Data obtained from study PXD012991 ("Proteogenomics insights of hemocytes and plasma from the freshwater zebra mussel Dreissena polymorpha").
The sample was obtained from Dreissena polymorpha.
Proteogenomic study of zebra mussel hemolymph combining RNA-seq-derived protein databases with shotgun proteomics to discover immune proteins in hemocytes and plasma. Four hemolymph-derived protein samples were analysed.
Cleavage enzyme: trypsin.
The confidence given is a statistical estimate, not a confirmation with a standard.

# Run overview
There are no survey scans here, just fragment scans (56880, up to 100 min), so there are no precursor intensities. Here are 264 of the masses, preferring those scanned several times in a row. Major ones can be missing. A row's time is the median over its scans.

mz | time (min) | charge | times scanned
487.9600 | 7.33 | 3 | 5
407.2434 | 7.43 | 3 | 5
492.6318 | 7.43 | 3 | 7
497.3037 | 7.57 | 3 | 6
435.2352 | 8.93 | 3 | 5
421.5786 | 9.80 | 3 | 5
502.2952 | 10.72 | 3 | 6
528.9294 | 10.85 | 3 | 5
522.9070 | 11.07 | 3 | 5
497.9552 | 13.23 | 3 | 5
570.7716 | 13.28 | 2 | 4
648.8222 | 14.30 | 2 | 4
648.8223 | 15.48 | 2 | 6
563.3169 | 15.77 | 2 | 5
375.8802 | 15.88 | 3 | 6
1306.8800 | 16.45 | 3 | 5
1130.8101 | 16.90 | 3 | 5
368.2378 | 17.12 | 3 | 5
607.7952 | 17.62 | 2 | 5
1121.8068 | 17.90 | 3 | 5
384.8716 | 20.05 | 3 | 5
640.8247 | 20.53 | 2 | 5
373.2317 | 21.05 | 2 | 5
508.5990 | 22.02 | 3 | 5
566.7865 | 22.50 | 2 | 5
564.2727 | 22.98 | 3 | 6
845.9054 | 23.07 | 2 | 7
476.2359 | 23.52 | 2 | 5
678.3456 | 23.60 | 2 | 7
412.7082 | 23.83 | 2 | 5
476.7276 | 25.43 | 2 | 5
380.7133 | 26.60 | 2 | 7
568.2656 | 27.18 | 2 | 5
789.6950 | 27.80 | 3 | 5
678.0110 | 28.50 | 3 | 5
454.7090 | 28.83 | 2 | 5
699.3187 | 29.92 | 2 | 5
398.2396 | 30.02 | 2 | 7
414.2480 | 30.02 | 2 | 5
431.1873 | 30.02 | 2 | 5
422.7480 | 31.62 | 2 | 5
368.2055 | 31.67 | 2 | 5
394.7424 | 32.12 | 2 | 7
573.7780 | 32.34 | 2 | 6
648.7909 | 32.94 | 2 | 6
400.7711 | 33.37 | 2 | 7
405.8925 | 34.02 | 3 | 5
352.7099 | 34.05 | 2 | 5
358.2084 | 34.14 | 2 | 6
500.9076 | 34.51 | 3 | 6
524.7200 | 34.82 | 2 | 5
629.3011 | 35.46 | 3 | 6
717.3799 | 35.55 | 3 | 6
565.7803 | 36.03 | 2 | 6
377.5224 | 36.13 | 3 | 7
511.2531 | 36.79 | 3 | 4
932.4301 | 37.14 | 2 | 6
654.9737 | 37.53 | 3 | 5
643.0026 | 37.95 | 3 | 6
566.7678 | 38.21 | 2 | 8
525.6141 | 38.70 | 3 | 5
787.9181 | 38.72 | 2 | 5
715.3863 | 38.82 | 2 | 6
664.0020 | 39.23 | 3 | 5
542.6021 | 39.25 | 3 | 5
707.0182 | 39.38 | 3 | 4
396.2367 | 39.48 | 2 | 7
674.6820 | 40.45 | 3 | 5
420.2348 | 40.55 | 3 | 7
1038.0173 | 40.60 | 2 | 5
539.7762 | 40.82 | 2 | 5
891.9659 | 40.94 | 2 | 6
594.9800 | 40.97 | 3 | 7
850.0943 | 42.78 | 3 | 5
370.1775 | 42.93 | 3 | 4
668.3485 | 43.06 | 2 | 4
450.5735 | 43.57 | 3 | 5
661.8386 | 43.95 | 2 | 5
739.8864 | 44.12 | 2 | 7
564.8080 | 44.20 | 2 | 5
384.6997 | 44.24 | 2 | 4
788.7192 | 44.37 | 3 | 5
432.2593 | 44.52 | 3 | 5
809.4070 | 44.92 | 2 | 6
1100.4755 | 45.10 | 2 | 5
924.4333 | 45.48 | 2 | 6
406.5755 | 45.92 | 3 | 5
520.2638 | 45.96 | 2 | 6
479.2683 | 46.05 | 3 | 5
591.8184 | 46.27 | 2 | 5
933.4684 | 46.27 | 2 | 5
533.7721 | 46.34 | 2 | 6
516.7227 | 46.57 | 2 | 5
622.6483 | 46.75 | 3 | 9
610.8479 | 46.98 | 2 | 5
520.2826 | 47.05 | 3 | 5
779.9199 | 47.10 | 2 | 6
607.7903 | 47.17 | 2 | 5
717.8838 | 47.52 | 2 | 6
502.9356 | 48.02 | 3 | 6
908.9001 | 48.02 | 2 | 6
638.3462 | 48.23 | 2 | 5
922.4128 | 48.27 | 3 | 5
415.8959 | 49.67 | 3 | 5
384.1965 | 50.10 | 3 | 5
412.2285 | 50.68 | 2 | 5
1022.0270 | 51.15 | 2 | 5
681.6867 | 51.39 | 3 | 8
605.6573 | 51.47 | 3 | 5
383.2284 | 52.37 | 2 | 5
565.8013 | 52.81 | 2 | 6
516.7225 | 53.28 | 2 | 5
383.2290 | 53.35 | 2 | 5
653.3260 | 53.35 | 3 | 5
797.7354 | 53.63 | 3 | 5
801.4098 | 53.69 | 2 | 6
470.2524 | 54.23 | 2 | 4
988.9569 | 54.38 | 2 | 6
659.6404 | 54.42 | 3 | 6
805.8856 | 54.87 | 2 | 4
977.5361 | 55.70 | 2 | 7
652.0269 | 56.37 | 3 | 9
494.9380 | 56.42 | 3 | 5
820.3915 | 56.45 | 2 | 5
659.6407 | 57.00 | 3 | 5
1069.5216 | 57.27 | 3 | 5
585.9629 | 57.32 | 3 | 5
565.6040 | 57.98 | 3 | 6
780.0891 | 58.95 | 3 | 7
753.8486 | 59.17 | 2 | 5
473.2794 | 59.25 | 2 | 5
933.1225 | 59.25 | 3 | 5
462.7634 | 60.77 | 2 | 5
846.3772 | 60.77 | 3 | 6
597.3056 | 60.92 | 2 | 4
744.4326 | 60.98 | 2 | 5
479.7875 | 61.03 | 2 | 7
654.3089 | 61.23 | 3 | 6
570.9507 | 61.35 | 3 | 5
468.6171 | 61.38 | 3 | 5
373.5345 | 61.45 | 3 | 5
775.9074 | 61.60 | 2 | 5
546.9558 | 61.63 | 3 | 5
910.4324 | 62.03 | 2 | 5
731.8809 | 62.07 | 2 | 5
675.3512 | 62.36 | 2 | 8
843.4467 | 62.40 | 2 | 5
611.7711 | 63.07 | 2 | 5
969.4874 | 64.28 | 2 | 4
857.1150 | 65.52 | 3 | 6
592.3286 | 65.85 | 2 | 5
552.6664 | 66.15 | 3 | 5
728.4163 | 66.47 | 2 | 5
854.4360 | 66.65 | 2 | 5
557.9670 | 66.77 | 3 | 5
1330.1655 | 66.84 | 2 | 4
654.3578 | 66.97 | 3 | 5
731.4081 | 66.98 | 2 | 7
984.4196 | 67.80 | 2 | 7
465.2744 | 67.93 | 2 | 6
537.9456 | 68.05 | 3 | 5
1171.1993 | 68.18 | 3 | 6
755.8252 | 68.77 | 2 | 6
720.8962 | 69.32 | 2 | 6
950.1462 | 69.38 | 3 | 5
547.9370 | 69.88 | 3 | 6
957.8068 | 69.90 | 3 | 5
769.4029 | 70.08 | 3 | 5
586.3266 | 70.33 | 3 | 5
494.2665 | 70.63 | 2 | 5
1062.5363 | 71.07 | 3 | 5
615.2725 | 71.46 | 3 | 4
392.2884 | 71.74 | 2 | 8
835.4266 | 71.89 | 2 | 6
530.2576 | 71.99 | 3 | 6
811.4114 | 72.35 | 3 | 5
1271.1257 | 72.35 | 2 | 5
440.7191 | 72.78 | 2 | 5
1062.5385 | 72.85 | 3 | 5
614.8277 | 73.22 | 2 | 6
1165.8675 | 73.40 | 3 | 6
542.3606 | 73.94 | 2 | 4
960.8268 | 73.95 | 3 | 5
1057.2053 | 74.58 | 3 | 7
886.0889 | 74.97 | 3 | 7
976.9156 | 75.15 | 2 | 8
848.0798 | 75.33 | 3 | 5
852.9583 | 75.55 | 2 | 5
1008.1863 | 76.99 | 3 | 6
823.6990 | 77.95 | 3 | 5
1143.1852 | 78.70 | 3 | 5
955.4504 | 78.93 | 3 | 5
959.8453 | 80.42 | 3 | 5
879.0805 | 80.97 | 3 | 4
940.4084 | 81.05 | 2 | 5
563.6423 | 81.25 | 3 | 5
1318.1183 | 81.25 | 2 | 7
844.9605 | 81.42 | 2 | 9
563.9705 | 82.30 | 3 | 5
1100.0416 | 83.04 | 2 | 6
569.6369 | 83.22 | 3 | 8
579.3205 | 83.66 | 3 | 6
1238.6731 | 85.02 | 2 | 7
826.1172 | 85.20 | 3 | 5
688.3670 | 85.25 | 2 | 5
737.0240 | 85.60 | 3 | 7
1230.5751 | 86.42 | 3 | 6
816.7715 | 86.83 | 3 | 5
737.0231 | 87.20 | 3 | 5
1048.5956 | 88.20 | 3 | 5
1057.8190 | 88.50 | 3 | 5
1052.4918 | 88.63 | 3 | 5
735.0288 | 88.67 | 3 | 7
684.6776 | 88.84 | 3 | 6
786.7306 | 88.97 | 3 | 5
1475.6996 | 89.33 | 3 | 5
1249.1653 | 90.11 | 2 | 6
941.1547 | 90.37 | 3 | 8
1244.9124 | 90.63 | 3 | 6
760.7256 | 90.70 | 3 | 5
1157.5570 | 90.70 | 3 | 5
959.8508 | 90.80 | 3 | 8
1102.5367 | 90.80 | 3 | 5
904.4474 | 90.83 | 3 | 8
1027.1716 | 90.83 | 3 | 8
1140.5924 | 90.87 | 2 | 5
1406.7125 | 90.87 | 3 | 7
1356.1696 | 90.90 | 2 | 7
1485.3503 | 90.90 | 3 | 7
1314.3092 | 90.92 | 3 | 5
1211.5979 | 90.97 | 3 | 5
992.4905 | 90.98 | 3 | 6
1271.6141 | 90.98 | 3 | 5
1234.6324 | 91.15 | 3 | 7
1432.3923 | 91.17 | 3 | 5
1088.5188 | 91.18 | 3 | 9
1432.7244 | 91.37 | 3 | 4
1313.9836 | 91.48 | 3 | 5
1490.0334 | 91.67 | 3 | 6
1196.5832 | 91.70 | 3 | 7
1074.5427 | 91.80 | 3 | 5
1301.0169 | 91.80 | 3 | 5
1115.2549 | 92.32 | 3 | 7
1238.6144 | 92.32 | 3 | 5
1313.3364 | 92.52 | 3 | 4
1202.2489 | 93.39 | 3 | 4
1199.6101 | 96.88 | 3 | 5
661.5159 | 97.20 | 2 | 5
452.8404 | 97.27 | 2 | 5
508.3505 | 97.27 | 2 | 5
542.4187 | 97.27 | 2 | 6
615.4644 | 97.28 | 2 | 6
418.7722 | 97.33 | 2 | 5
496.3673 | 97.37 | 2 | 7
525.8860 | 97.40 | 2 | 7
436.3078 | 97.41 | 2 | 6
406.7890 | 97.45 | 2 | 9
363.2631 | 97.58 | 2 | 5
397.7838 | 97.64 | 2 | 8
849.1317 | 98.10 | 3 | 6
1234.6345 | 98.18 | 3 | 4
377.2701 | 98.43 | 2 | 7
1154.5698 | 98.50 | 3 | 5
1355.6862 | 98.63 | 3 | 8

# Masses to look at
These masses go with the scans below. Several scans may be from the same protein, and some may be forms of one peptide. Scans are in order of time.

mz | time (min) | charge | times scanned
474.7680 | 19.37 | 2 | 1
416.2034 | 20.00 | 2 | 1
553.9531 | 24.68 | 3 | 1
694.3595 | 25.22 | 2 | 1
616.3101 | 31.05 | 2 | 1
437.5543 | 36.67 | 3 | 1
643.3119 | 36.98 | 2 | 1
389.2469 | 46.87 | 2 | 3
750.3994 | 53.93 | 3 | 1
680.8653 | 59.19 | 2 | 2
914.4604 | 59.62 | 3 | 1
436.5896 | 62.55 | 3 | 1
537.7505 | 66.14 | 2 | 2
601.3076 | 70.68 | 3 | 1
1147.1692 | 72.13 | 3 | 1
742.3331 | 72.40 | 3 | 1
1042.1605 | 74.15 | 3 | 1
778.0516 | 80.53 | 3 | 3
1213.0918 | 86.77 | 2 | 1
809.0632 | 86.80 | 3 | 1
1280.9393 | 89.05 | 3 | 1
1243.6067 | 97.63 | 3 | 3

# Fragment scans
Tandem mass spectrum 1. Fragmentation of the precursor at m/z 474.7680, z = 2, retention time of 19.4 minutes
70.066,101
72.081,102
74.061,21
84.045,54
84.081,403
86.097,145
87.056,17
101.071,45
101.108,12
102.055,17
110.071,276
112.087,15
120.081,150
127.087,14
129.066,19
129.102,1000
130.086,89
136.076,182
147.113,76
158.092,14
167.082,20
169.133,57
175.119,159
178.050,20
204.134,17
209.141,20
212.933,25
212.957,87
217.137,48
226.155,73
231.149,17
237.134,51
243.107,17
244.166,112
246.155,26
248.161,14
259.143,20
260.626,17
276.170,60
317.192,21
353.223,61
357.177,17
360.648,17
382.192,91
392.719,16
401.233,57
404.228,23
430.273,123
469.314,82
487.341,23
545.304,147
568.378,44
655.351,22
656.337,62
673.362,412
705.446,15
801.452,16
Top hit: FKQDIAAR, 0.99
Annotation: 84.045 is immonium Q-NH3, 84.081 is immonium K-NH3, 86.097 is immonium L/I, 101.071 is immonium Q, 101.108 is immonium K, 112.087 is immonium R-NH3, 120.081 is immonium F, 158.092 is y1-NH3, 175.119 is y1, 246.155 is y2, 259.143 is b2-NH3, 276.170 is b2, 317.192 is y3, 357.177 is int. QDI, 392.719 is y7-NH3++, 401.233 is y7++, 404.228 is b3, 430.273 is y4, 545.304 is y5, 655.351 is y6-H2O, 656.337 is y6-NH3, 673.362 is y6, 801.452 is y7

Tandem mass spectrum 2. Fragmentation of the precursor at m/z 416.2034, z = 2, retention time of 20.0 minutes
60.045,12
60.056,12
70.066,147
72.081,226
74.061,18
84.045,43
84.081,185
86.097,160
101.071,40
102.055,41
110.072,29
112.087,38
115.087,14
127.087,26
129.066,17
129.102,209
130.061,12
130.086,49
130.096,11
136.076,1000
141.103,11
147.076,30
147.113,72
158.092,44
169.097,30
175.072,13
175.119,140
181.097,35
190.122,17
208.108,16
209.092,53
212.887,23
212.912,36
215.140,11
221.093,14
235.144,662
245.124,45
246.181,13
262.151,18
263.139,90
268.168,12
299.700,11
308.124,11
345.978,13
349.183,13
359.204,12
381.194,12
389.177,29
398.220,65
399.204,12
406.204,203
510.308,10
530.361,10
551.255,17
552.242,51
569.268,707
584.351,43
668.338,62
Top hit: YVYGSSR, 0.99
Annotation: 60.045 is immonium S, 72.081 is immonium V, 112.087 is immonium R-NH3, 136.076 is immonium Y, 147.076 is int. SS-CO, 158.092 is y1-NH3, 175.072 is int. SS, 175.119 is y1, 221.093 is int. YG, 235.144 is a2, 262.151 is y2, 263.139 is b2, 308.124 is int. YGS, 349.183 is y3, 389.177 is y4-NH3, 406.204 is y4, 551.255 is y5-H2O, 552.242 is b5-H2O, 569.268 is y5, 668.338 is y6

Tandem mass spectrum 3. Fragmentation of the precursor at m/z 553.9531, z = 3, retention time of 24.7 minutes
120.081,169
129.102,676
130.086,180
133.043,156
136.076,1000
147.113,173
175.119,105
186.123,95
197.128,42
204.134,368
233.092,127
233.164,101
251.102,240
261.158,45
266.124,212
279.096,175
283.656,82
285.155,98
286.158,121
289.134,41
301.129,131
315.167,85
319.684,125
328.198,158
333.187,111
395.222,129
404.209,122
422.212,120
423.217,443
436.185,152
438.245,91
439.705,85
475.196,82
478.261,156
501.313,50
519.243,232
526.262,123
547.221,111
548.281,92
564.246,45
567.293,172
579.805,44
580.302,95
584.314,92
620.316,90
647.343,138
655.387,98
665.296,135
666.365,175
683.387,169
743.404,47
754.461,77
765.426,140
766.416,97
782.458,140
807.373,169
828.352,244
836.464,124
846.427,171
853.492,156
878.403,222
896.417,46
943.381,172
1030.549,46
Top hit: QGLREVVAC[Carbamidomethyl]KDAEGK, 0.99
Annotation: 129.102 is y1-H2O, 130.086 is y1-NH3, 133.043 is immonium C(cam), 147.113 is y1, 186.123 is y2-H2O, 204.134 is y2, 283.656 is b5-H2O++, 315.167 is y3-H2O, 333.187 is b6-H2O++, 404.209 is y4, 438.245 is b4-NH3, 439.705 is y8++, 475.196 is int. AC[Carbamidomethyl]KD, 519.243 is y5, 548.281 is precursor-NH3+++, 567.293 is b5-NH3, 584.314 is b5, 620.316 is b11-NH3++, 647.343 is y6, 655.387 is a6, 666.365 is b6-NH3, 683.387 is b6, 754.461 is a7, 765.426 is b7-NH3, 782.458 is b7, 807.373 is y7, 836.464 is b8-NH3, 853.492 is b8, 878.403 is y8

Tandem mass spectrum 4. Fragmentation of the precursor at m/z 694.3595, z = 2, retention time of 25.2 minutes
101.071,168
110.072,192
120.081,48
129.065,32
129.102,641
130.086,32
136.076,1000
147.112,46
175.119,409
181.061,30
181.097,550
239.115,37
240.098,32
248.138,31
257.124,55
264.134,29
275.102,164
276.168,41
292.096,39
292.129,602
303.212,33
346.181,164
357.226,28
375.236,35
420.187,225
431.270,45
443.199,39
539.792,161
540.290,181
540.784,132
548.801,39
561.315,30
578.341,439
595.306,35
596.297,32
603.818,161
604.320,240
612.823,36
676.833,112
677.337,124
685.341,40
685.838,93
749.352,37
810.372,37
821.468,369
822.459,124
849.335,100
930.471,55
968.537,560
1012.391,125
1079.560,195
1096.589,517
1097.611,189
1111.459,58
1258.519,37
Top hit: YQQFKDFQKR, 0.99
Annotation: 101.071 is immonium Q, 120.081 is immonium F, 136.076 is immonium Y, 175.119 is y1, 257.124 is int. QQ, 264.134 is a2, 275.102 is b2-NH3, 292.129 is b2, 303.212 is y2, 420.187 is b3, 431.270 is y3, 539.792 is y8-H2O++, 540.290 is y8-NH3++, 548.801 is y8++, 561.315 is y4-NH3, 578.341 is y4, 603.818 is y9-H2O++, 604.320 is y9-NH3++, 612.823 is y9++, 677.337 is b5-H2O, 685.341 is precursor-H2O++, 685.838 is precursor-NH3++, 810.372 is b6, 821.468 is y6, 968.537 is y7, 1079.560 is y8-NH3, 1096.589 is y8

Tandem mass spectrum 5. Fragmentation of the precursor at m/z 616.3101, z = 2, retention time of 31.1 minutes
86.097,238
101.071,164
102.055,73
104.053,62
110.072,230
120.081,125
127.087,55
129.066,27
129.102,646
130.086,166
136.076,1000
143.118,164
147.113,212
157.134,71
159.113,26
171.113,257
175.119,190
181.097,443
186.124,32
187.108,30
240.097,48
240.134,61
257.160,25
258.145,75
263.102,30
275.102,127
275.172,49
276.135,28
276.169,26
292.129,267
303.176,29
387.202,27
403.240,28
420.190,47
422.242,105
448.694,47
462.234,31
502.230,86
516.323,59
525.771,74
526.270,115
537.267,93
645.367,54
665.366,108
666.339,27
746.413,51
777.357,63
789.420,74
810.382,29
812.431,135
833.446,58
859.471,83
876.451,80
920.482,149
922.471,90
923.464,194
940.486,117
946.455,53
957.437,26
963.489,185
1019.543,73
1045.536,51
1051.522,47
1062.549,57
Relative to scan 4, this peptide measures about 156.10 Da lighter. The peaks in common include that scan's b2, b3 and b6. Moved by the same mass: scan 4's y2 to 147.113 (y1 here), y3 to 275.172 (y2 here), y4 to 422.242 (y3 here), y6 to 665.366 (y5 here), y7 to 812.431 (y6 here).
Top hit: YQQFKDFQK, 0.99
Annotation: 101.071 is immonium Q, 120.081 is immonium F, 129.102 is y1-H2O, 130.086 is y1-NH3, 136.076 is immonium Y, 147.113 is y1, 257.160 is y2-H2O, 258.145 is y2-NH3, 263.102 is int. DF, 275.102 is b2-NH3, 275.172 is y2, 276.135 is int. QF, 276.169 is int. FK, 292.129 is b2, 420.190 is b3, 422.242 is y3, 462.234 is y7-NH3++, 525.771 is y8-H2O++, 526.270 is y8-NH3++, 537.267 is y4, 665.366 is y5, 810.382 is b6, 812.431 is y6, 922.471 is y7-H2O, 923.464 is y7-NH3, 940.486 is y7, 957.437 is b7, 1051.522 is y8-NH3

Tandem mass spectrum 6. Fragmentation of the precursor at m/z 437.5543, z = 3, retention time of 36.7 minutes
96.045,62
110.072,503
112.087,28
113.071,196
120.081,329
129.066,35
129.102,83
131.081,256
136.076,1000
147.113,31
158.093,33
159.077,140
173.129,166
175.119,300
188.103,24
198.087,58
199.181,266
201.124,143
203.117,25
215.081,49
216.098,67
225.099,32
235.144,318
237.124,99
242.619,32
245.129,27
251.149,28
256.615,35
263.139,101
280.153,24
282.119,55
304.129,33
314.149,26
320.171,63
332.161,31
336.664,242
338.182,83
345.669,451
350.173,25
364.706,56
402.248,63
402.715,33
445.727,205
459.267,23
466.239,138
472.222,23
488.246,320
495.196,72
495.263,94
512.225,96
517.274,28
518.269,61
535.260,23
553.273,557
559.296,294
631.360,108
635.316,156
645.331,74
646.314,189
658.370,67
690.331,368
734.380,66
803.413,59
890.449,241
Top hit: GTYVSIHSSGFR, 0.99
Annotation: 110.072 is immonium H, 112.087 is immonium R-NH3, 120.081 is immonium F, 131.081 is a2, 136.076 is immonium Y, 158.093 is y1-NH3, 159.077 is b2, 173.129 is int. SI-CO, 175.119 is y1, 201.124 is int. SI, 225.099 is int. HS, 235.144 is int. YV-CO, 251.149 is int. IH, 263.139 is int. YV, 304.129 is b3-H2O, 320.171 is int. SIH-H2O, 332.161 is int. YVS-H2O, 336.664 is y6-H2O++, 338.182 is int. SIH, 345.669 is y6++, 350.173 is int. YVS, 445.727 is y8++, 466.239 is y4, 495.263 is y9++, 535.260 is y5-H2O, 553.273 is y5, 690.331 is y6, 803.413 is y7, 890.449 is y8

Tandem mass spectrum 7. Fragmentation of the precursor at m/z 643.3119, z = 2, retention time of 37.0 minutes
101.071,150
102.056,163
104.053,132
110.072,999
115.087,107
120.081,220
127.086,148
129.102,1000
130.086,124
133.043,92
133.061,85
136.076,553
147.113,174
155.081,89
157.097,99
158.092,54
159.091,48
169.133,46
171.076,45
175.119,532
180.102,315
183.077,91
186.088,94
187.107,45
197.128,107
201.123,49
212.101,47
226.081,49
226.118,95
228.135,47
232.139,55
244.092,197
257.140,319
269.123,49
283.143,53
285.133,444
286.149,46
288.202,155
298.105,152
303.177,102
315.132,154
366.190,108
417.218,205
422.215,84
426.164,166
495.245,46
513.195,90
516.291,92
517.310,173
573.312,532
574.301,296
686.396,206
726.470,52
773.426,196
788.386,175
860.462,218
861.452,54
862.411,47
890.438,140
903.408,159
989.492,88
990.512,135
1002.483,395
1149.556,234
Top hit: [Gln->pyro-Glu]-QADQSSIGVNQR, 0.99
Annotation: 101.071 is immonium Q, 155.081 is a2, 158.092 is y1-NH3, 175.119 is y1, 183.077 is b2, 286.149 is y2-NH3, 298.105 is b3, 303.177 is y2, 315.132 is int. ADQ, 417.218 is y3, 422.215 is y8-NH3++, 426.164 is b4, 513.195 is b5, 516.291 is y4, 573.312 is y5, 686.396 is y6, 773.426 is y7, 860.462 is y8

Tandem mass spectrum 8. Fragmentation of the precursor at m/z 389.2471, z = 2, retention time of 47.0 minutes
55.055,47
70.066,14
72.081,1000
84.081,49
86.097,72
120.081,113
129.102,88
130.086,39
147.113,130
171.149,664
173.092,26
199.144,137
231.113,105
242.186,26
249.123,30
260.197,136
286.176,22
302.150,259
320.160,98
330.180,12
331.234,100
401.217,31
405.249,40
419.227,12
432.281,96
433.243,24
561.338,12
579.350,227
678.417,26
Top hit: VVFTALK, 0.99
Annotation: 72.081 is immonium V, 84.081 is immonium K-NH3, 86.097 is immonium L/I, 120.081 is immonium F, 129.102 is y1-H2O, 130.086 is y1-NH3, 147.113 is y1, 171.149 is a2, 173.092 is int. TA, 199.144 is b2, 231.113 is int. FT-H2O, 242.186 is y2-H2O, 249.123 is int. FT, 260.197 is y2, 286.176 is int. TAL, 302.150 is int. FTA-H2O, 320.160 is int. FTA, 331.234 is y3, 419.227 is int. VFTA, 432.281 is y4, 433.243 is int. FTAL, 561.338 is y5-H2O, 579.350 is y5, 678.417 is y6

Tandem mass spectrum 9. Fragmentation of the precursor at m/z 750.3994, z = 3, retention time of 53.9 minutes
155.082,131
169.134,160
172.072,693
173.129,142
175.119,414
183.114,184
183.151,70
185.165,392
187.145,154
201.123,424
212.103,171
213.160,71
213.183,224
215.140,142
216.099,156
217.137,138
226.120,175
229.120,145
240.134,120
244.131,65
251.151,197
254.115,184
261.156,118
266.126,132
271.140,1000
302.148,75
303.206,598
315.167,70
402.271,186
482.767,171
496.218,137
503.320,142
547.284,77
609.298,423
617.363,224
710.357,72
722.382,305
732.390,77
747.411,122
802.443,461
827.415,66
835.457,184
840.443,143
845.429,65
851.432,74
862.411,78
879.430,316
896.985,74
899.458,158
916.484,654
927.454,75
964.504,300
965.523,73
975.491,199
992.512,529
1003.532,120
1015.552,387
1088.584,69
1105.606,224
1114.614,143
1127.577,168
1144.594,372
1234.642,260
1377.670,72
Top hit: NGVLTEHQLIEVNGQNTVGVK, 0.99
Annotation: 172.072 is b2, 173.129 is int. TV-CO, 183.114 is int. TV-H2O, 185.165 is int. VL-CO, 187.145 is int. LT-CO, 201.123 is int. TV, 213.160 is int. VL, 215.140 is int. LT, 216.099 is int. NT, 229.120 is int. EV, 254.115 is b3-NH3, 266.126 is int. HQ, 271.140 is b3, 303.206 is y3, 315.167 is int. NTV, 402.271 is y4, 496.218 is int. TEHQ, 503.320 is y5, 617.363 is y6, 802.443 is y8, 851.432 is a8, 862.411 is b8-NH3, 879.430 is b8, 899.458 is y9-NH3, 916.484 is y9, 975.491 is b9-NH3, 992.512 is b9, 1015.552 is y10, 1088.584 is b10-NH3, 1105.606 is b10, 1127.577 is y11-NH3, 1144.594 is y11, 1234.642 is b11

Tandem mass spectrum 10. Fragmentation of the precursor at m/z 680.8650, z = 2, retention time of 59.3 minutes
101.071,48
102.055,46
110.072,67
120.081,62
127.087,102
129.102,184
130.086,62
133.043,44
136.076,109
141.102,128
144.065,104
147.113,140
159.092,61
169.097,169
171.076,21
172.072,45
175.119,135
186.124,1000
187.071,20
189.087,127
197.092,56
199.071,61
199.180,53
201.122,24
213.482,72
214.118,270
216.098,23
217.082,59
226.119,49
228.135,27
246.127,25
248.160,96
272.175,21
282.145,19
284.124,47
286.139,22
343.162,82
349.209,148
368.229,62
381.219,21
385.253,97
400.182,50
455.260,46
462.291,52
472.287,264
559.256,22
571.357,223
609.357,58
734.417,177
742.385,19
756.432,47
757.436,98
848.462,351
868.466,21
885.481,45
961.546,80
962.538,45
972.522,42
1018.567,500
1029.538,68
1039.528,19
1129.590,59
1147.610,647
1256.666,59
Top hit: NVEGLNYVSPIR, 0.99
Annotation: 102.055 is immonium E, 136.076 is immonium Y, 175.119 is y1, 186.124 is a2, 187.071 is int. EG, 197.092 is b2-NH3, 214.118 is b2, 228.135 is int. LN, 286.139 is int. VEG, 343.162 is b3, 368.229 is y3-NH3, 385.253 is y3, 400.182 is b4, 455.260 is y4-NH3, 472.287 is y4, 571.357 is y5, 734.417 is y6, 848.462 is y7, 961.546 is y8, 1018.567 is y9, 1129.590 is y10-H2O, 1147.610 is y10
Probably co-isolated: DTNGSQFFITTK (2+), giving 147.113 is y1, 217.082 is b2, 248.160 is y2, 349.209 is y3, 462.291 is y4, 609.357 is y5, 756.432 is y6

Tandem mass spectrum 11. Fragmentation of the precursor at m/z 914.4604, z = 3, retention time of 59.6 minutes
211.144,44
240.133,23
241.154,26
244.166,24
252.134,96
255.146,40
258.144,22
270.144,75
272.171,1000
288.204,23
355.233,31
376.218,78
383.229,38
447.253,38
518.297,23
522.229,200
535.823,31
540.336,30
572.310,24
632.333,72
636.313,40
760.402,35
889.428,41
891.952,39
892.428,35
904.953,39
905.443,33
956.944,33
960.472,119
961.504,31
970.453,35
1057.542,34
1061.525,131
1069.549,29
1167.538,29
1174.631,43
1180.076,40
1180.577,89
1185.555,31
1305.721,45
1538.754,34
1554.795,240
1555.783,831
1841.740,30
Top hit: ATPLPPPPSYTETTNLTAEQNAATQK, 0.90
Annotation: 252.134 is b3-H2O, 258.144 is y2-NH3, 270.144 is b3, 355.233 is a4, 376.218 is y3, 383.229 is b4, 447.253 is y4, 518.297 is y5, 632.333 is y6, 636.313 is y12-NH3++, 760.402 is y7, 889.428 is y8, 960.472 is y9, 1061.525 is y10, 1180.076 is y22++, 1180.577 is y22++ iso1

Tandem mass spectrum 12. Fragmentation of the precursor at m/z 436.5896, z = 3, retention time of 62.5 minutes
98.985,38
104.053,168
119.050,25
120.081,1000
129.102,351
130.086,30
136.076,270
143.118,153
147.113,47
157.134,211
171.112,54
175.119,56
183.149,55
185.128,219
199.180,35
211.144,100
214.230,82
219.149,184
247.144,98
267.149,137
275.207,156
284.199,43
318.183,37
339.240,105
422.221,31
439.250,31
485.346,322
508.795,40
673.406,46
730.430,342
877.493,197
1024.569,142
Top hit: IAVFFGGMPIKK, 0.99
Annotation: 104.053 is immonium M, 120.081 is immonium F, 129.102 is y1-H2O, 130.086 is y1-NH3, 143.118 is int. AV-CO, 147.113 is y1, 157.134 is a2, 171.112 is int. AV, 183.149 is int. PI-CO, 185.128 is b2, 211.144 is int. PI, 219.149 is int. VF-CO, 247.144 is int. VF, 275.207 is y2, 284.199 is b3, 318.183 is int. AVF, 339.240 is int. PIK, 439.250 is y8++, 485.346 is y4, 673.406 is y6, 730.430 is y7, 877.493 is y8, 1024.569 is y9

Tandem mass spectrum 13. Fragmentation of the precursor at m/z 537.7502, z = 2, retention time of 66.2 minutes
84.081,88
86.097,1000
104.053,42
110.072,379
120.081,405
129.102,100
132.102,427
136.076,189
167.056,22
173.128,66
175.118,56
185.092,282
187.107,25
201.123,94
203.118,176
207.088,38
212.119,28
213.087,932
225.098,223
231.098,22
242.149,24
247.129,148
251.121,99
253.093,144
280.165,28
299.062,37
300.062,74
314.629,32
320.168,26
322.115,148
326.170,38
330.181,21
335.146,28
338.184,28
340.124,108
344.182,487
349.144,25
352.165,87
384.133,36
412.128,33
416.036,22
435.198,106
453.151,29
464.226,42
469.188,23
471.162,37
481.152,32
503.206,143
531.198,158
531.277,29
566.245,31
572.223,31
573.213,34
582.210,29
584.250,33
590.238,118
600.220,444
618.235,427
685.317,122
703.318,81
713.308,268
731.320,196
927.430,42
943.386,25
Top hit: FMDHSIPDL, 0.99
Annotation: 86.097 is immonium L/I, 104.053 is immonium M, 110.072 is immonium H, 120.081 is immonium F, 132.102 is y1, 173.128 is int. SI-CO, 185.092 is int. PD-CO, 201.123 is int. SI, 207.088 is int. HS-H2O, 213.087 is int. PD, 225.098 is int. HS, 247.129 is y2, 251.121 is a2, 253.093 is int. DH, 322.115 is int. DHS-H2O, 326.170 is y3-H2O, 338.184 is int. HSI, 340.124 is int. DHS, 344.182 is y3, 384.133 is int. MDH, 503.206 is a4, 531.198 is b4, 590.238 is a5, 600.220 is b5-H2O, 618.235 is b5, 713.308 is b6-H2O, 731.320 is b6, 927.430 is y8

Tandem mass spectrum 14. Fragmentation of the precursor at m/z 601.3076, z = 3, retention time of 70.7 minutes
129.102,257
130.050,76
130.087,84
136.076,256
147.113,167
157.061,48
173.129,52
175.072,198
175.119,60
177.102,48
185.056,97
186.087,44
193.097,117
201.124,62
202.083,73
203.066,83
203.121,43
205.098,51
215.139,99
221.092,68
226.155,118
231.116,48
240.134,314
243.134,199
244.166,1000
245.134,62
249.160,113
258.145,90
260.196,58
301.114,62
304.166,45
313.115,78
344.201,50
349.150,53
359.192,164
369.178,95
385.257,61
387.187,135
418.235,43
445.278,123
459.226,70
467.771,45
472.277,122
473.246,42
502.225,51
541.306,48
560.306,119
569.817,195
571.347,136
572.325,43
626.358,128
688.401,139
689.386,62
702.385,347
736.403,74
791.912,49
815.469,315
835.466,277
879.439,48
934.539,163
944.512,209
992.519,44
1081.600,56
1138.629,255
Top hit: DSQGYIGFVFKDGQIK, 0.99
Annotation: 129.102 is y1-H2O, 130.087 is y1-NH3, 136.076 is immonium Y, 147.113 is y1, 175.072 is a2, 185.056 is b2-H2O, 203.066 is b2, 260.196 is y2, 301.114 is int. DGQ, 304.166 is int. GFV, 313.115 is b3-H2O, 349.150 is int. QGY, 418.235 is y7++, 445.278 is y4, 467.771 is y8++, 541.306 is y9++, 560.306 is y5, 569.817 is y10++, 626.358 is y11++, 688.401 is y6, 736.403 is y13++, 791.912 is y14-NH3++, 835.466 is y7, 934.539 is y8, 1081.600 is y9, 1138.629 is y10
Probably co-isolated: GSLEIMVLDPK (2+), giving 244.166 is y2, 258.145 is b3, 359.192 is y3, 387.187 is b4, 472.277 is y4, 571.347 is y5, 702.385 is y6, 815.469 is y7, 944.512 is y8

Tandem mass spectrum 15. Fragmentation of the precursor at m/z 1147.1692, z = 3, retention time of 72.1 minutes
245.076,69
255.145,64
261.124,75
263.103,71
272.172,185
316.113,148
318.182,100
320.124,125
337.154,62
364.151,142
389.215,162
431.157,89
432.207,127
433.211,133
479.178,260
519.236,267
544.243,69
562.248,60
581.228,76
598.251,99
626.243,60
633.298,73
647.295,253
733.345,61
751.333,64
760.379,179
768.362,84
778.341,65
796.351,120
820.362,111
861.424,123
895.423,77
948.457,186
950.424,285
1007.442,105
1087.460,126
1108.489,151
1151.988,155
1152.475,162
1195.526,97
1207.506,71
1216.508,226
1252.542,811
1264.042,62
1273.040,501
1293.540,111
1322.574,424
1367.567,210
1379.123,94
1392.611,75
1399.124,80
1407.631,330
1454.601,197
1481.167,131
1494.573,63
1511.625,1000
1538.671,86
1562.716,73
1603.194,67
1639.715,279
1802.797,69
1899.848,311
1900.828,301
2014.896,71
Top hit: YAEDFGLVLEEC[Carbamidomethyl]NPYKGSDGSC[Carbamidomethyl]STLQSC[Carbamidomethyl]PR, 0.99
Annotation: 245.076 is int. ED, 255.145 is y2-NH3, 261.124 is int. PY, 263.103 is int. DF, 272.172 is y2, 316.113 is int. AED, 318.182 is int. FGL, 320.124 is int. DFG, 364.151 is b3, 432.207 is y3, 433.211 is int. DFGL, 479.178 is b4, 519.236 is y4, 598.251 is a5, 626.243 is b5, 647.295 is y5, 760.379 is y6, 768.362 is a7, 778.341 is b7-H2O, 796.351 is b7, 820.362 is y15++, 861.424 is y7, 895.423 is b8, 948.457 is y8, 950.424 is y17++, 1007.442 is y18++, 1087.460 is y19++, 1108.489 is y9, 1151.988 is y20++, 1195.526 is y10, 1207.506 is y21-H2O++, 1216.508 is y21++, 1252.542 is y11, 1264.042 is y22-H2O++, 1273.040 is y22++, 1322.574 is y23++, 1367.567 is y12, 1379.123 is y24++, 1399.124 is y25-NH3++, 1407.631 is y25++, 1454.601 is y13, 1481.167 is y26++, 1511.625 is y14, 1538.671 is y27++, 1603.194 is y28++, 1639.715 is y15, 1802.797 is y16, 1899.848 is y17

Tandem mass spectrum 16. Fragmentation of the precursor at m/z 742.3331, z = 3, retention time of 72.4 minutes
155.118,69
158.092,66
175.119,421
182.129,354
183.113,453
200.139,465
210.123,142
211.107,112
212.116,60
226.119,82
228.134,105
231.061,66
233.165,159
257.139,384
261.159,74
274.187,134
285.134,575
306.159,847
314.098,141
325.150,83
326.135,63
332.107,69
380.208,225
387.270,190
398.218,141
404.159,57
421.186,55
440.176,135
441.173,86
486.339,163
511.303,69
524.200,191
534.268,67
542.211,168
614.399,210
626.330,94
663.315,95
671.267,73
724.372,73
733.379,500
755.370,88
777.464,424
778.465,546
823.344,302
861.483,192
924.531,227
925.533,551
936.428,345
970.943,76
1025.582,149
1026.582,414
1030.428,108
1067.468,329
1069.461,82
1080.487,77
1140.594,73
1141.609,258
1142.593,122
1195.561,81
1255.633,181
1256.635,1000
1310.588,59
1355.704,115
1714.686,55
Top hit: HFILDEC[Carbamidomethyl]DKMLC[Carbamidomethyl]ELDMR, 0.99
Annotation: 158.092 is y1-NH3, 175.119 is y1, 257.139 is a2, 285.134 is b2, 306.159 is y2, 380.208 is b3-H2O, 398.218 is b3, 404.159 is y3-NH3, 421.186 is y3, 511.303 is b4, 534.268 is y4, 626.330 is b5, 663.315 is y5, 755.370 is b6, 823.344 is y6, 936.428 is y7, 1030.428 is b8, 1067.468 is y8, 1195.561 is y9, 1310.588 is y10, 1714.686 is y13
Probably co-isolated: QVDDTFYQVIVR (2+), giving 228.134 is b2, 274.187 is y2, 387.270 is y3, 486.339 is y4, 614.399 is y5, 777.464 is y6, 924.531 is y7, 1025.582 is y8, 1255.633 is y10

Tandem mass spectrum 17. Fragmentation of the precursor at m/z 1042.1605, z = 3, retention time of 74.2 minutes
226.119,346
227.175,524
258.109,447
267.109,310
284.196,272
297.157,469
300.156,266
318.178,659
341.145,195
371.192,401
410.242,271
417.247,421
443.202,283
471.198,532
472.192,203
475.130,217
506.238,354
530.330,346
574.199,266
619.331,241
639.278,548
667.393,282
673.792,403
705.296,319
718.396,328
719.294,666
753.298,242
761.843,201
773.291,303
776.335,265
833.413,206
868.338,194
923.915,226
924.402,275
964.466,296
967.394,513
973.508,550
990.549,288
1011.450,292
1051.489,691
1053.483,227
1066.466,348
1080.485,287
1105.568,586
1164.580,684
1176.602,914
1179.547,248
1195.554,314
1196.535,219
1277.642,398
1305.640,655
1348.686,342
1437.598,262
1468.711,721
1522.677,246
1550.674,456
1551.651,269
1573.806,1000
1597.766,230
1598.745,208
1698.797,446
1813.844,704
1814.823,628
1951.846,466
Top hit: GFEHPSEVQHEC[Carbamidomethyl]IPQAILSMDVLC[Carbamidomethyl]QAK isolated at M+1, 0.99
Annotation: 297.157 is int. PQA, 410.242 is int. IPQA, 443.202 is a4, 471.198 is b4, 506.238 is y4, 619.331 is y5, 639.278 is b11++, 718.396 is y6, 719.294 is b12++, 833.413 is y7, 923.915 is b16++, 964.466 is y8, 1011.450 is b9, 1051.489 is y9, 1164.580 is y10, 1277.642 is y11, 1348.686 is y12, 1437.598 is b12, 1522.677 is a13, 1550.674 is b13, 1573.806 is y14

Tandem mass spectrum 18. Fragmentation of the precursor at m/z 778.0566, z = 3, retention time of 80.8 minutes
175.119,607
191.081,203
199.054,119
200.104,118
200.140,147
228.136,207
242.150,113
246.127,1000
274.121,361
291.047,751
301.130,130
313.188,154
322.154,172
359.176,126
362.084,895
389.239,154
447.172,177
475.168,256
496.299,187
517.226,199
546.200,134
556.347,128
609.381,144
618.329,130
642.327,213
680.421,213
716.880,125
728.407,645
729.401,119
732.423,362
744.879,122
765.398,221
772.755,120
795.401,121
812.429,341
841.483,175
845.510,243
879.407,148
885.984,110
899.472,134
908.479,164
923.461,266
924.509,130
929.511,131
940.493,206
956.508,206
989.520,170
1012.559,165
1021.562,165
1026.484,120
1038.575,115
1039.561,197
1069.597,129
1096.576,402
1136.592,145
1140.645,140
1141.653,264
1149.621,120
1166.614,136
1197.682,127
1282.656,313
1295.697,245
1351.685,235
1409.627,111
Top hit: C[Pyro-carbamidomethyl]M[Oxidation]ALAQLLHEQNFPAIAIHR, 0.90
Annotation: 175.119 is y1, 291.047 is b2, 313.188 is int. LAQ, 362.084 is b3, 389.239 is y7++, 447.172 is a4, 475.168 is b4, 496.299 is y4, 546.200 is b5, 609.381 is y5, 680.421 is y6, 716.880 is y12++, 929.511 is y16++, 1012.559 is y18-H2O++, 1021.562 is y18++, 1038.575 is y9, 1149.621 is y10-NH3, 1295.697 is y11

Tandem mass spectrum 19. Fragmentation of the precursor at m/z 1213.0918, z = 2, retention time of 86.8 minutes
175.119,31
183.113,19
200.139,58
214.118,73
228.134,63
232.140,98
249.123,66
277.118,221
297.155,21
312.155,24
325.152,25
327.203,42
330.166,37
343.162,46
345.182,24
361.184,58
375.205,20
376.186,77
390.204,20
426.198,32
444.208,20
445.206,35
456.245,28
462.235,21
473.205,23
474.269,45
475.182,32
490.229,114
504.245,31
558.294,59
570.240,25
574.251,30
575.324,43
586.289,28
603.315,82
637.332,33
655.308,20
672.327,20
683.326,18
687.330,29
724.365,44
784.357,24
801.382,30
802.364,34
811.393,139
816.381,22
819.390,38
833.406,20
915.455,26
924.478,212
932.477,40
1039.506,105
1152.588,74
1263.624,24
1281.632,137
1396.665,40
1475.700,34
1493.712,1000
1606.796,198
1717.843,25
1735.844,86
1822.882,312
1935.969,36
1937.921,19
Top hit: FEVNISELPDEIDISSYIEGR, 0.99
Annotation: 175.119 is y1, 200.139 is int. NI-CO, 214.118 is int. VN, 228.134 is int. NI, 232.140 is y2, 249.123 is a2, 277.118 is b2, 312.155 is int. ISE-H2O, 325.152 is int. EVN-H2O, 327.203 is int. VNI, 330.166 is int. ISE, 343.162 is int. EVN, 361.184 is y3, 376.186 is b3, 444.208 is int. NISE, 456.245 is int. EVNI, 462.235 is a4, 473.205 is b4-NH3, 474.269 is y4, 490.229 is b4, 570.240 is int. PDEID, 586.289 is b5-NH3, 603.315 is b5, 637.332 is y5, 683.326 is int. PDEIDI, 724.365 is y6, 801.382 is b7-H2O, 802.364 is b7-NH3, 811.393 is y7, 819.390 is b7, 915.455 is b8-NH3, 924.478 is y8, 932.477 is b8, 1039.506 is y9, 1152.588 is y10, 1263.624 is y11-H2O, 1281.632 is y11, 1396.665 is y12, 1475.700 is y13-H2O, 1493.712 is y13, 1606.796 is y14, 1717.843 is y15-H2O, 1735.844 is y15, 1822.882 is y16, 1935.969 is y17

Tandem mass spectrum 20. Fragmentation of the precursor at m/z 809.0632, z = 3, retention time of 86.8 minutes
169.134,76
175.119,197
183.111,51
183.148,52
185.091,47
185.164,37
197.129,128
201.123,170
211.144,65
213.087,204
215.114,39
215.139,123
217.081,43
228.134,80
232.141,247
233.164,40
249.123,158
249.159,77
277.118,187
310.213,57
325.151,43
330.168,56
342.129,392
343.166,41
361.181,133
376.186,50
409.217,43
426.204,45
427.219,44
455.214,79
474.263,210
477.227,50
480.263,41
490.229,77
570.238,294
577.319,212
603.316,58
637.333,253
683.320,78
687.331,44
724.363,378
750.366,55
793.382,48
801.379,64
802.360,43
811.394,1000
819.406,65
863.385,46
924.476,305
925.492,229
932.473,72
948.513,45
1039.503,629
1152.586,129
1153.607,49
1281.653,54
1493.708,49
Same neutral mass as scan 19, at another charge and at about the same time. Shared peaks include scan 19's y4, y5, y6, y7, y8, y9, y10 and y13.
Top hit: FEVNISELPDEIDISSYIEGR, 0.99
Annotation: 175.119 is y1, 183.111 is int. IS-H2O, 183.148 is int. LP-CO, 185.091 is int. PD-CO, 201.123 is int. IS, 211.144 is int. LP, 213.087 is int. PD, 215.114 is y2-NH3, 217.081 is int. SE, 228.134 is int. NI, 232.141 is y2, 249.123 is a2, 277.118 is b2, 330.168 is int. ISE, 342.129 is int. PDE, 361.181 is y3, 376.186 is b3, 427.219 is int. SELP, 455.214 is int. ELPD, 474.263 is y4, 490.229 is b4, 570.238 is int. PDEID, 603.316 is b5, 637.333 is y5, 683.320 is int. PDEIDI, 724.363 is y6, 793.382 is y7-H2O, 801.379 is b7-H2O, 802.360 is b7-NH3, 811.394 is y7, 924.476 is y8, 932.473 is b8, 1039.503 is y9, 1152.586 is y10, 1493.708 is y13

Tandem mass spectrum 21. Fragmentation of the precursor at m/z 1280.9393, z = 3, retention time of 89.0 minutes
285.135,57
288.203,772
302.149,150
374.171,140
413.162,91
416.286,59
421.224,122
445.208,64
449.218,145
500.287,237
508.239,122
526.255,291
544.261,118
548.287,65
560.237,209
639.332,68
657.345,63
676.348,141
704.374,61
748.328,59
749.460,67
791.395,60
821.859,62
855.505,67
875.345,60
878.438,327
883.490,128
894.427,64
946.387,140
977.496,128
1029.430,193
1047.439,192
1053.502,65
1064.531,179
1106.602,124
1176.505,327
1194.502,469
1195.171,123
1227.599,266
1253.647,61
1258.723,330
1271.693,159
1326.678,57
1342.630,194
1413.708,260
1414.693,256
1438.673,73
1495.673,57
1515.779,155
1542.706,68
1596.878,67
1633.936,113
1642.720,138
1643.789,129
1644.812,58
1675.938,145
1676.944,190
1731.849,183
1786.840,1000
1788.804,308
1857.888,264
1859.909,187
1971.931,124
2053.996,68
Top hit: FHTASDTDATFPFGFVQLAPFEADYSVSSGFPDIR isolated at M+1, 0.98
Annotation: 285.135 is b2, 288.203 is y2, 302.149 is int. PFG, 374.171 is int. PFE, 445.208 is int. APFE, 449.218 is int. FPFG, 500.287 is y4, 544.261 is b5, 548.287 is int. PFGFV, 560.237 is int. PFEAD, 676.348 is int. PFGFVQ, 704.374 is y6, 748.328 is b14++, 791.395 is y7, 821.859 is b15++, 875.345 is b8, 878.438 is y8, 946.387 is b9, 977.496 is y9, 1029.430 is b10-H2O, 1047.439 is b10, 1064.531 is y10, 1176.505 is b11-H2O, 1194.502 is b11, 1227.599 is y11, 1342.630 is y12, 1438.673 is y26-H2O++, 1495.673 is b14, 1542.706 is y14, 1642.720 is b15, 1786.840 is y16, 1857.888 is y17, 2053.996 is b19

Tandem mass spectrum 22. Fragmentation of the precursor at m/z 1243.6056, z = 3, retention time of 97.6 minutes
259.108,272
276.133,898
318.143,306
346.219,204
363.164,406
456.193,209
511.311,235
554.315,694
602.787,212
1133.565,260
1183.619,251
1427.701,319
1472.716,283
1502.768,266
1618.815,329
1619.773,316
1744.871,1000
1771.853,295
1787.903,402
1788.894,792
Top hit: none found

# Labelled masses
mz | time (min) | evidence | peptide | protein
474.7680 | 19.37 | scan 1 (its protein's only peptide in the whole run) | FKQDIAAR | Sialate O-acetylesterase domain-containing protein (A0A9D4N0D6) (rests on one peptide)
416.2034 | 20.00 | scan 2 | YVYGSSR | C1q domain-containing protein (A0A9D4S304)
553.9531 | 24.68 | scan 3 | QGLREVVAC[Carbamidomethyl]KDAEGK | PDZ domain-containing protein (A0A9D3Y9V6)
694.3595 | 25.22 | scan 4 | YQQFKDFQKR | RNA helicase (A0A9D4J747)
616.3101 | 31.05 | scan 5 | YQQFKDFQK | RNA helicase (A0A9D4J747)
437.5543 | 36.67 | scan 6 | GTYVSIHSSGFR | RNA helicase (A0A9D4J747)
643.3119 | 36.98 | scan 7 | [Gln->pyro-Glu]-QADQSSIGVNQR | C1q domain-containing protein (A0A9D4S304)
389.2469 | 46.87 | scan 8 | VVFTALK | C1q domain-containing protein (A0A9D4S304)
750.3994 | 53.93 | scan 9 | NGVLTEHQLIEVNGQNTVGVK | PDZ domain-containing protein (A0A9D3Y9V6)
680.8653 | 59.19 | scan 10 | NVEGLNYVSPIR | Dipeptidyl peptidase 1 (A0A9D4JS42)
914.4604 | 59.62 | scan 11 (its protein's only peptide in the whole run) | ATPLPPPPSYTETTNLTAEQNAATQK | J domain-containing protein (A0A9D4N7D7) (rests on one peptide)
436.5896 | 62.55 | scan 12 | IAVFFGGMPIKK | RNA helicase (A0A9D4J747)
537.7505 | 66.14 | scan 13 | FMDHSIPDL | PDZ domain-containing protein (A0A9D3Y9V6)
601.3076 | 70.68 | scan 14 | DSQGYIGFVFKDGQIK | PDZ domain-containing protein (A0A9D3Y9V6)
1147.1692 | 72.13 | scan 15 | YAEDFGLVLEEC[Carbamidomethyl]NPYKGSDGSC[Carbamidomethyl]STLQSC[Carbamidomethyl]PR | Dipeptidyl peptidase 1 (A0A9D4JS42)
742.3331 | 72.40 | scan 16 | HFILDEC[Carbamidomethyl]DKMLC[Carbamidomethyl]ELDMR | RNA helicase (A0A9D4J747)
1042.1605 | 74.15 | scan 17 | GFEHPSEVQHEC[Carbamidomethyl]IPQAILSMDVLC[Carbamidomethyl]QAK isolated at M+1 | RNA helicase (A0A9D4J747)
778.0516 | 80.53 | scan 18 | C[Pyro-carbamidomethyl]M[Oxidation]ALAQLLHEQNFPAIAIHR | RNA helicase (A0A9D4J747)
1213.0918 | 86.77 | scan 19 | FEVNISELPDEIDISSYIEGR | RNA helicase (A0A9D4J747)
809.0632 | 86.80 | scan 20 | FEVNISELPDEIDISSYIEGR | RNA helicase (A0A9D4J747)
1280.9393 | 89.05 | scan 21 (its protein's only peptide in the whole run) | FHTASDTDATFPFGFVQLAPFEADYSVSSGFPDIR isolated at M+1 | Sialate O-acetylesterase domain-containing protein (A0A9D4N0D6) (rests on one peptide)
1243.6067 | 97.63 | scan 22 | no label | -

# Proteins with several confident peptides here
- Scans 1 and 21: 2 peptides of Sialate O-acetylesterase domain-containing protein (DPMN_009845, A0A9D4N0D6). These scans cover residues 322-356 and 396-403 of its 555 residues.
- Scans 2, 7 and 8: 3 peptides of C1q domain-containing protein (DPMN_013942, A0A9D4S304). These scans cover residues 99-117 and 206-212 of its 221 residues.
- Scans 3, 9, 13 and 14: 4 peptides of PDZ domain-containing protein (DPMN_083918, A0A9D3Y9V6). These scans cover residues 110-124, 204-219, 230-250 and 290-298 of its 298 residues.
- Scans 4, 5, 6, 12, 16, 17, 18, 19 and 20: 8 peptides of RNA helicase (DPMN_152144, A0A9D4J747). These scans cover residues 84-95, 111-137, 192-203, 239-255, 347-366, 377-386 and 454-474 of its 474 residues.
- Scans 10 and 15: 2 peptides of Dipeptidyl peptidase 1 (DPMN_120443, A0A9D4JS42). These scans cover residues 241-252 and 312-341 of its 466 residues.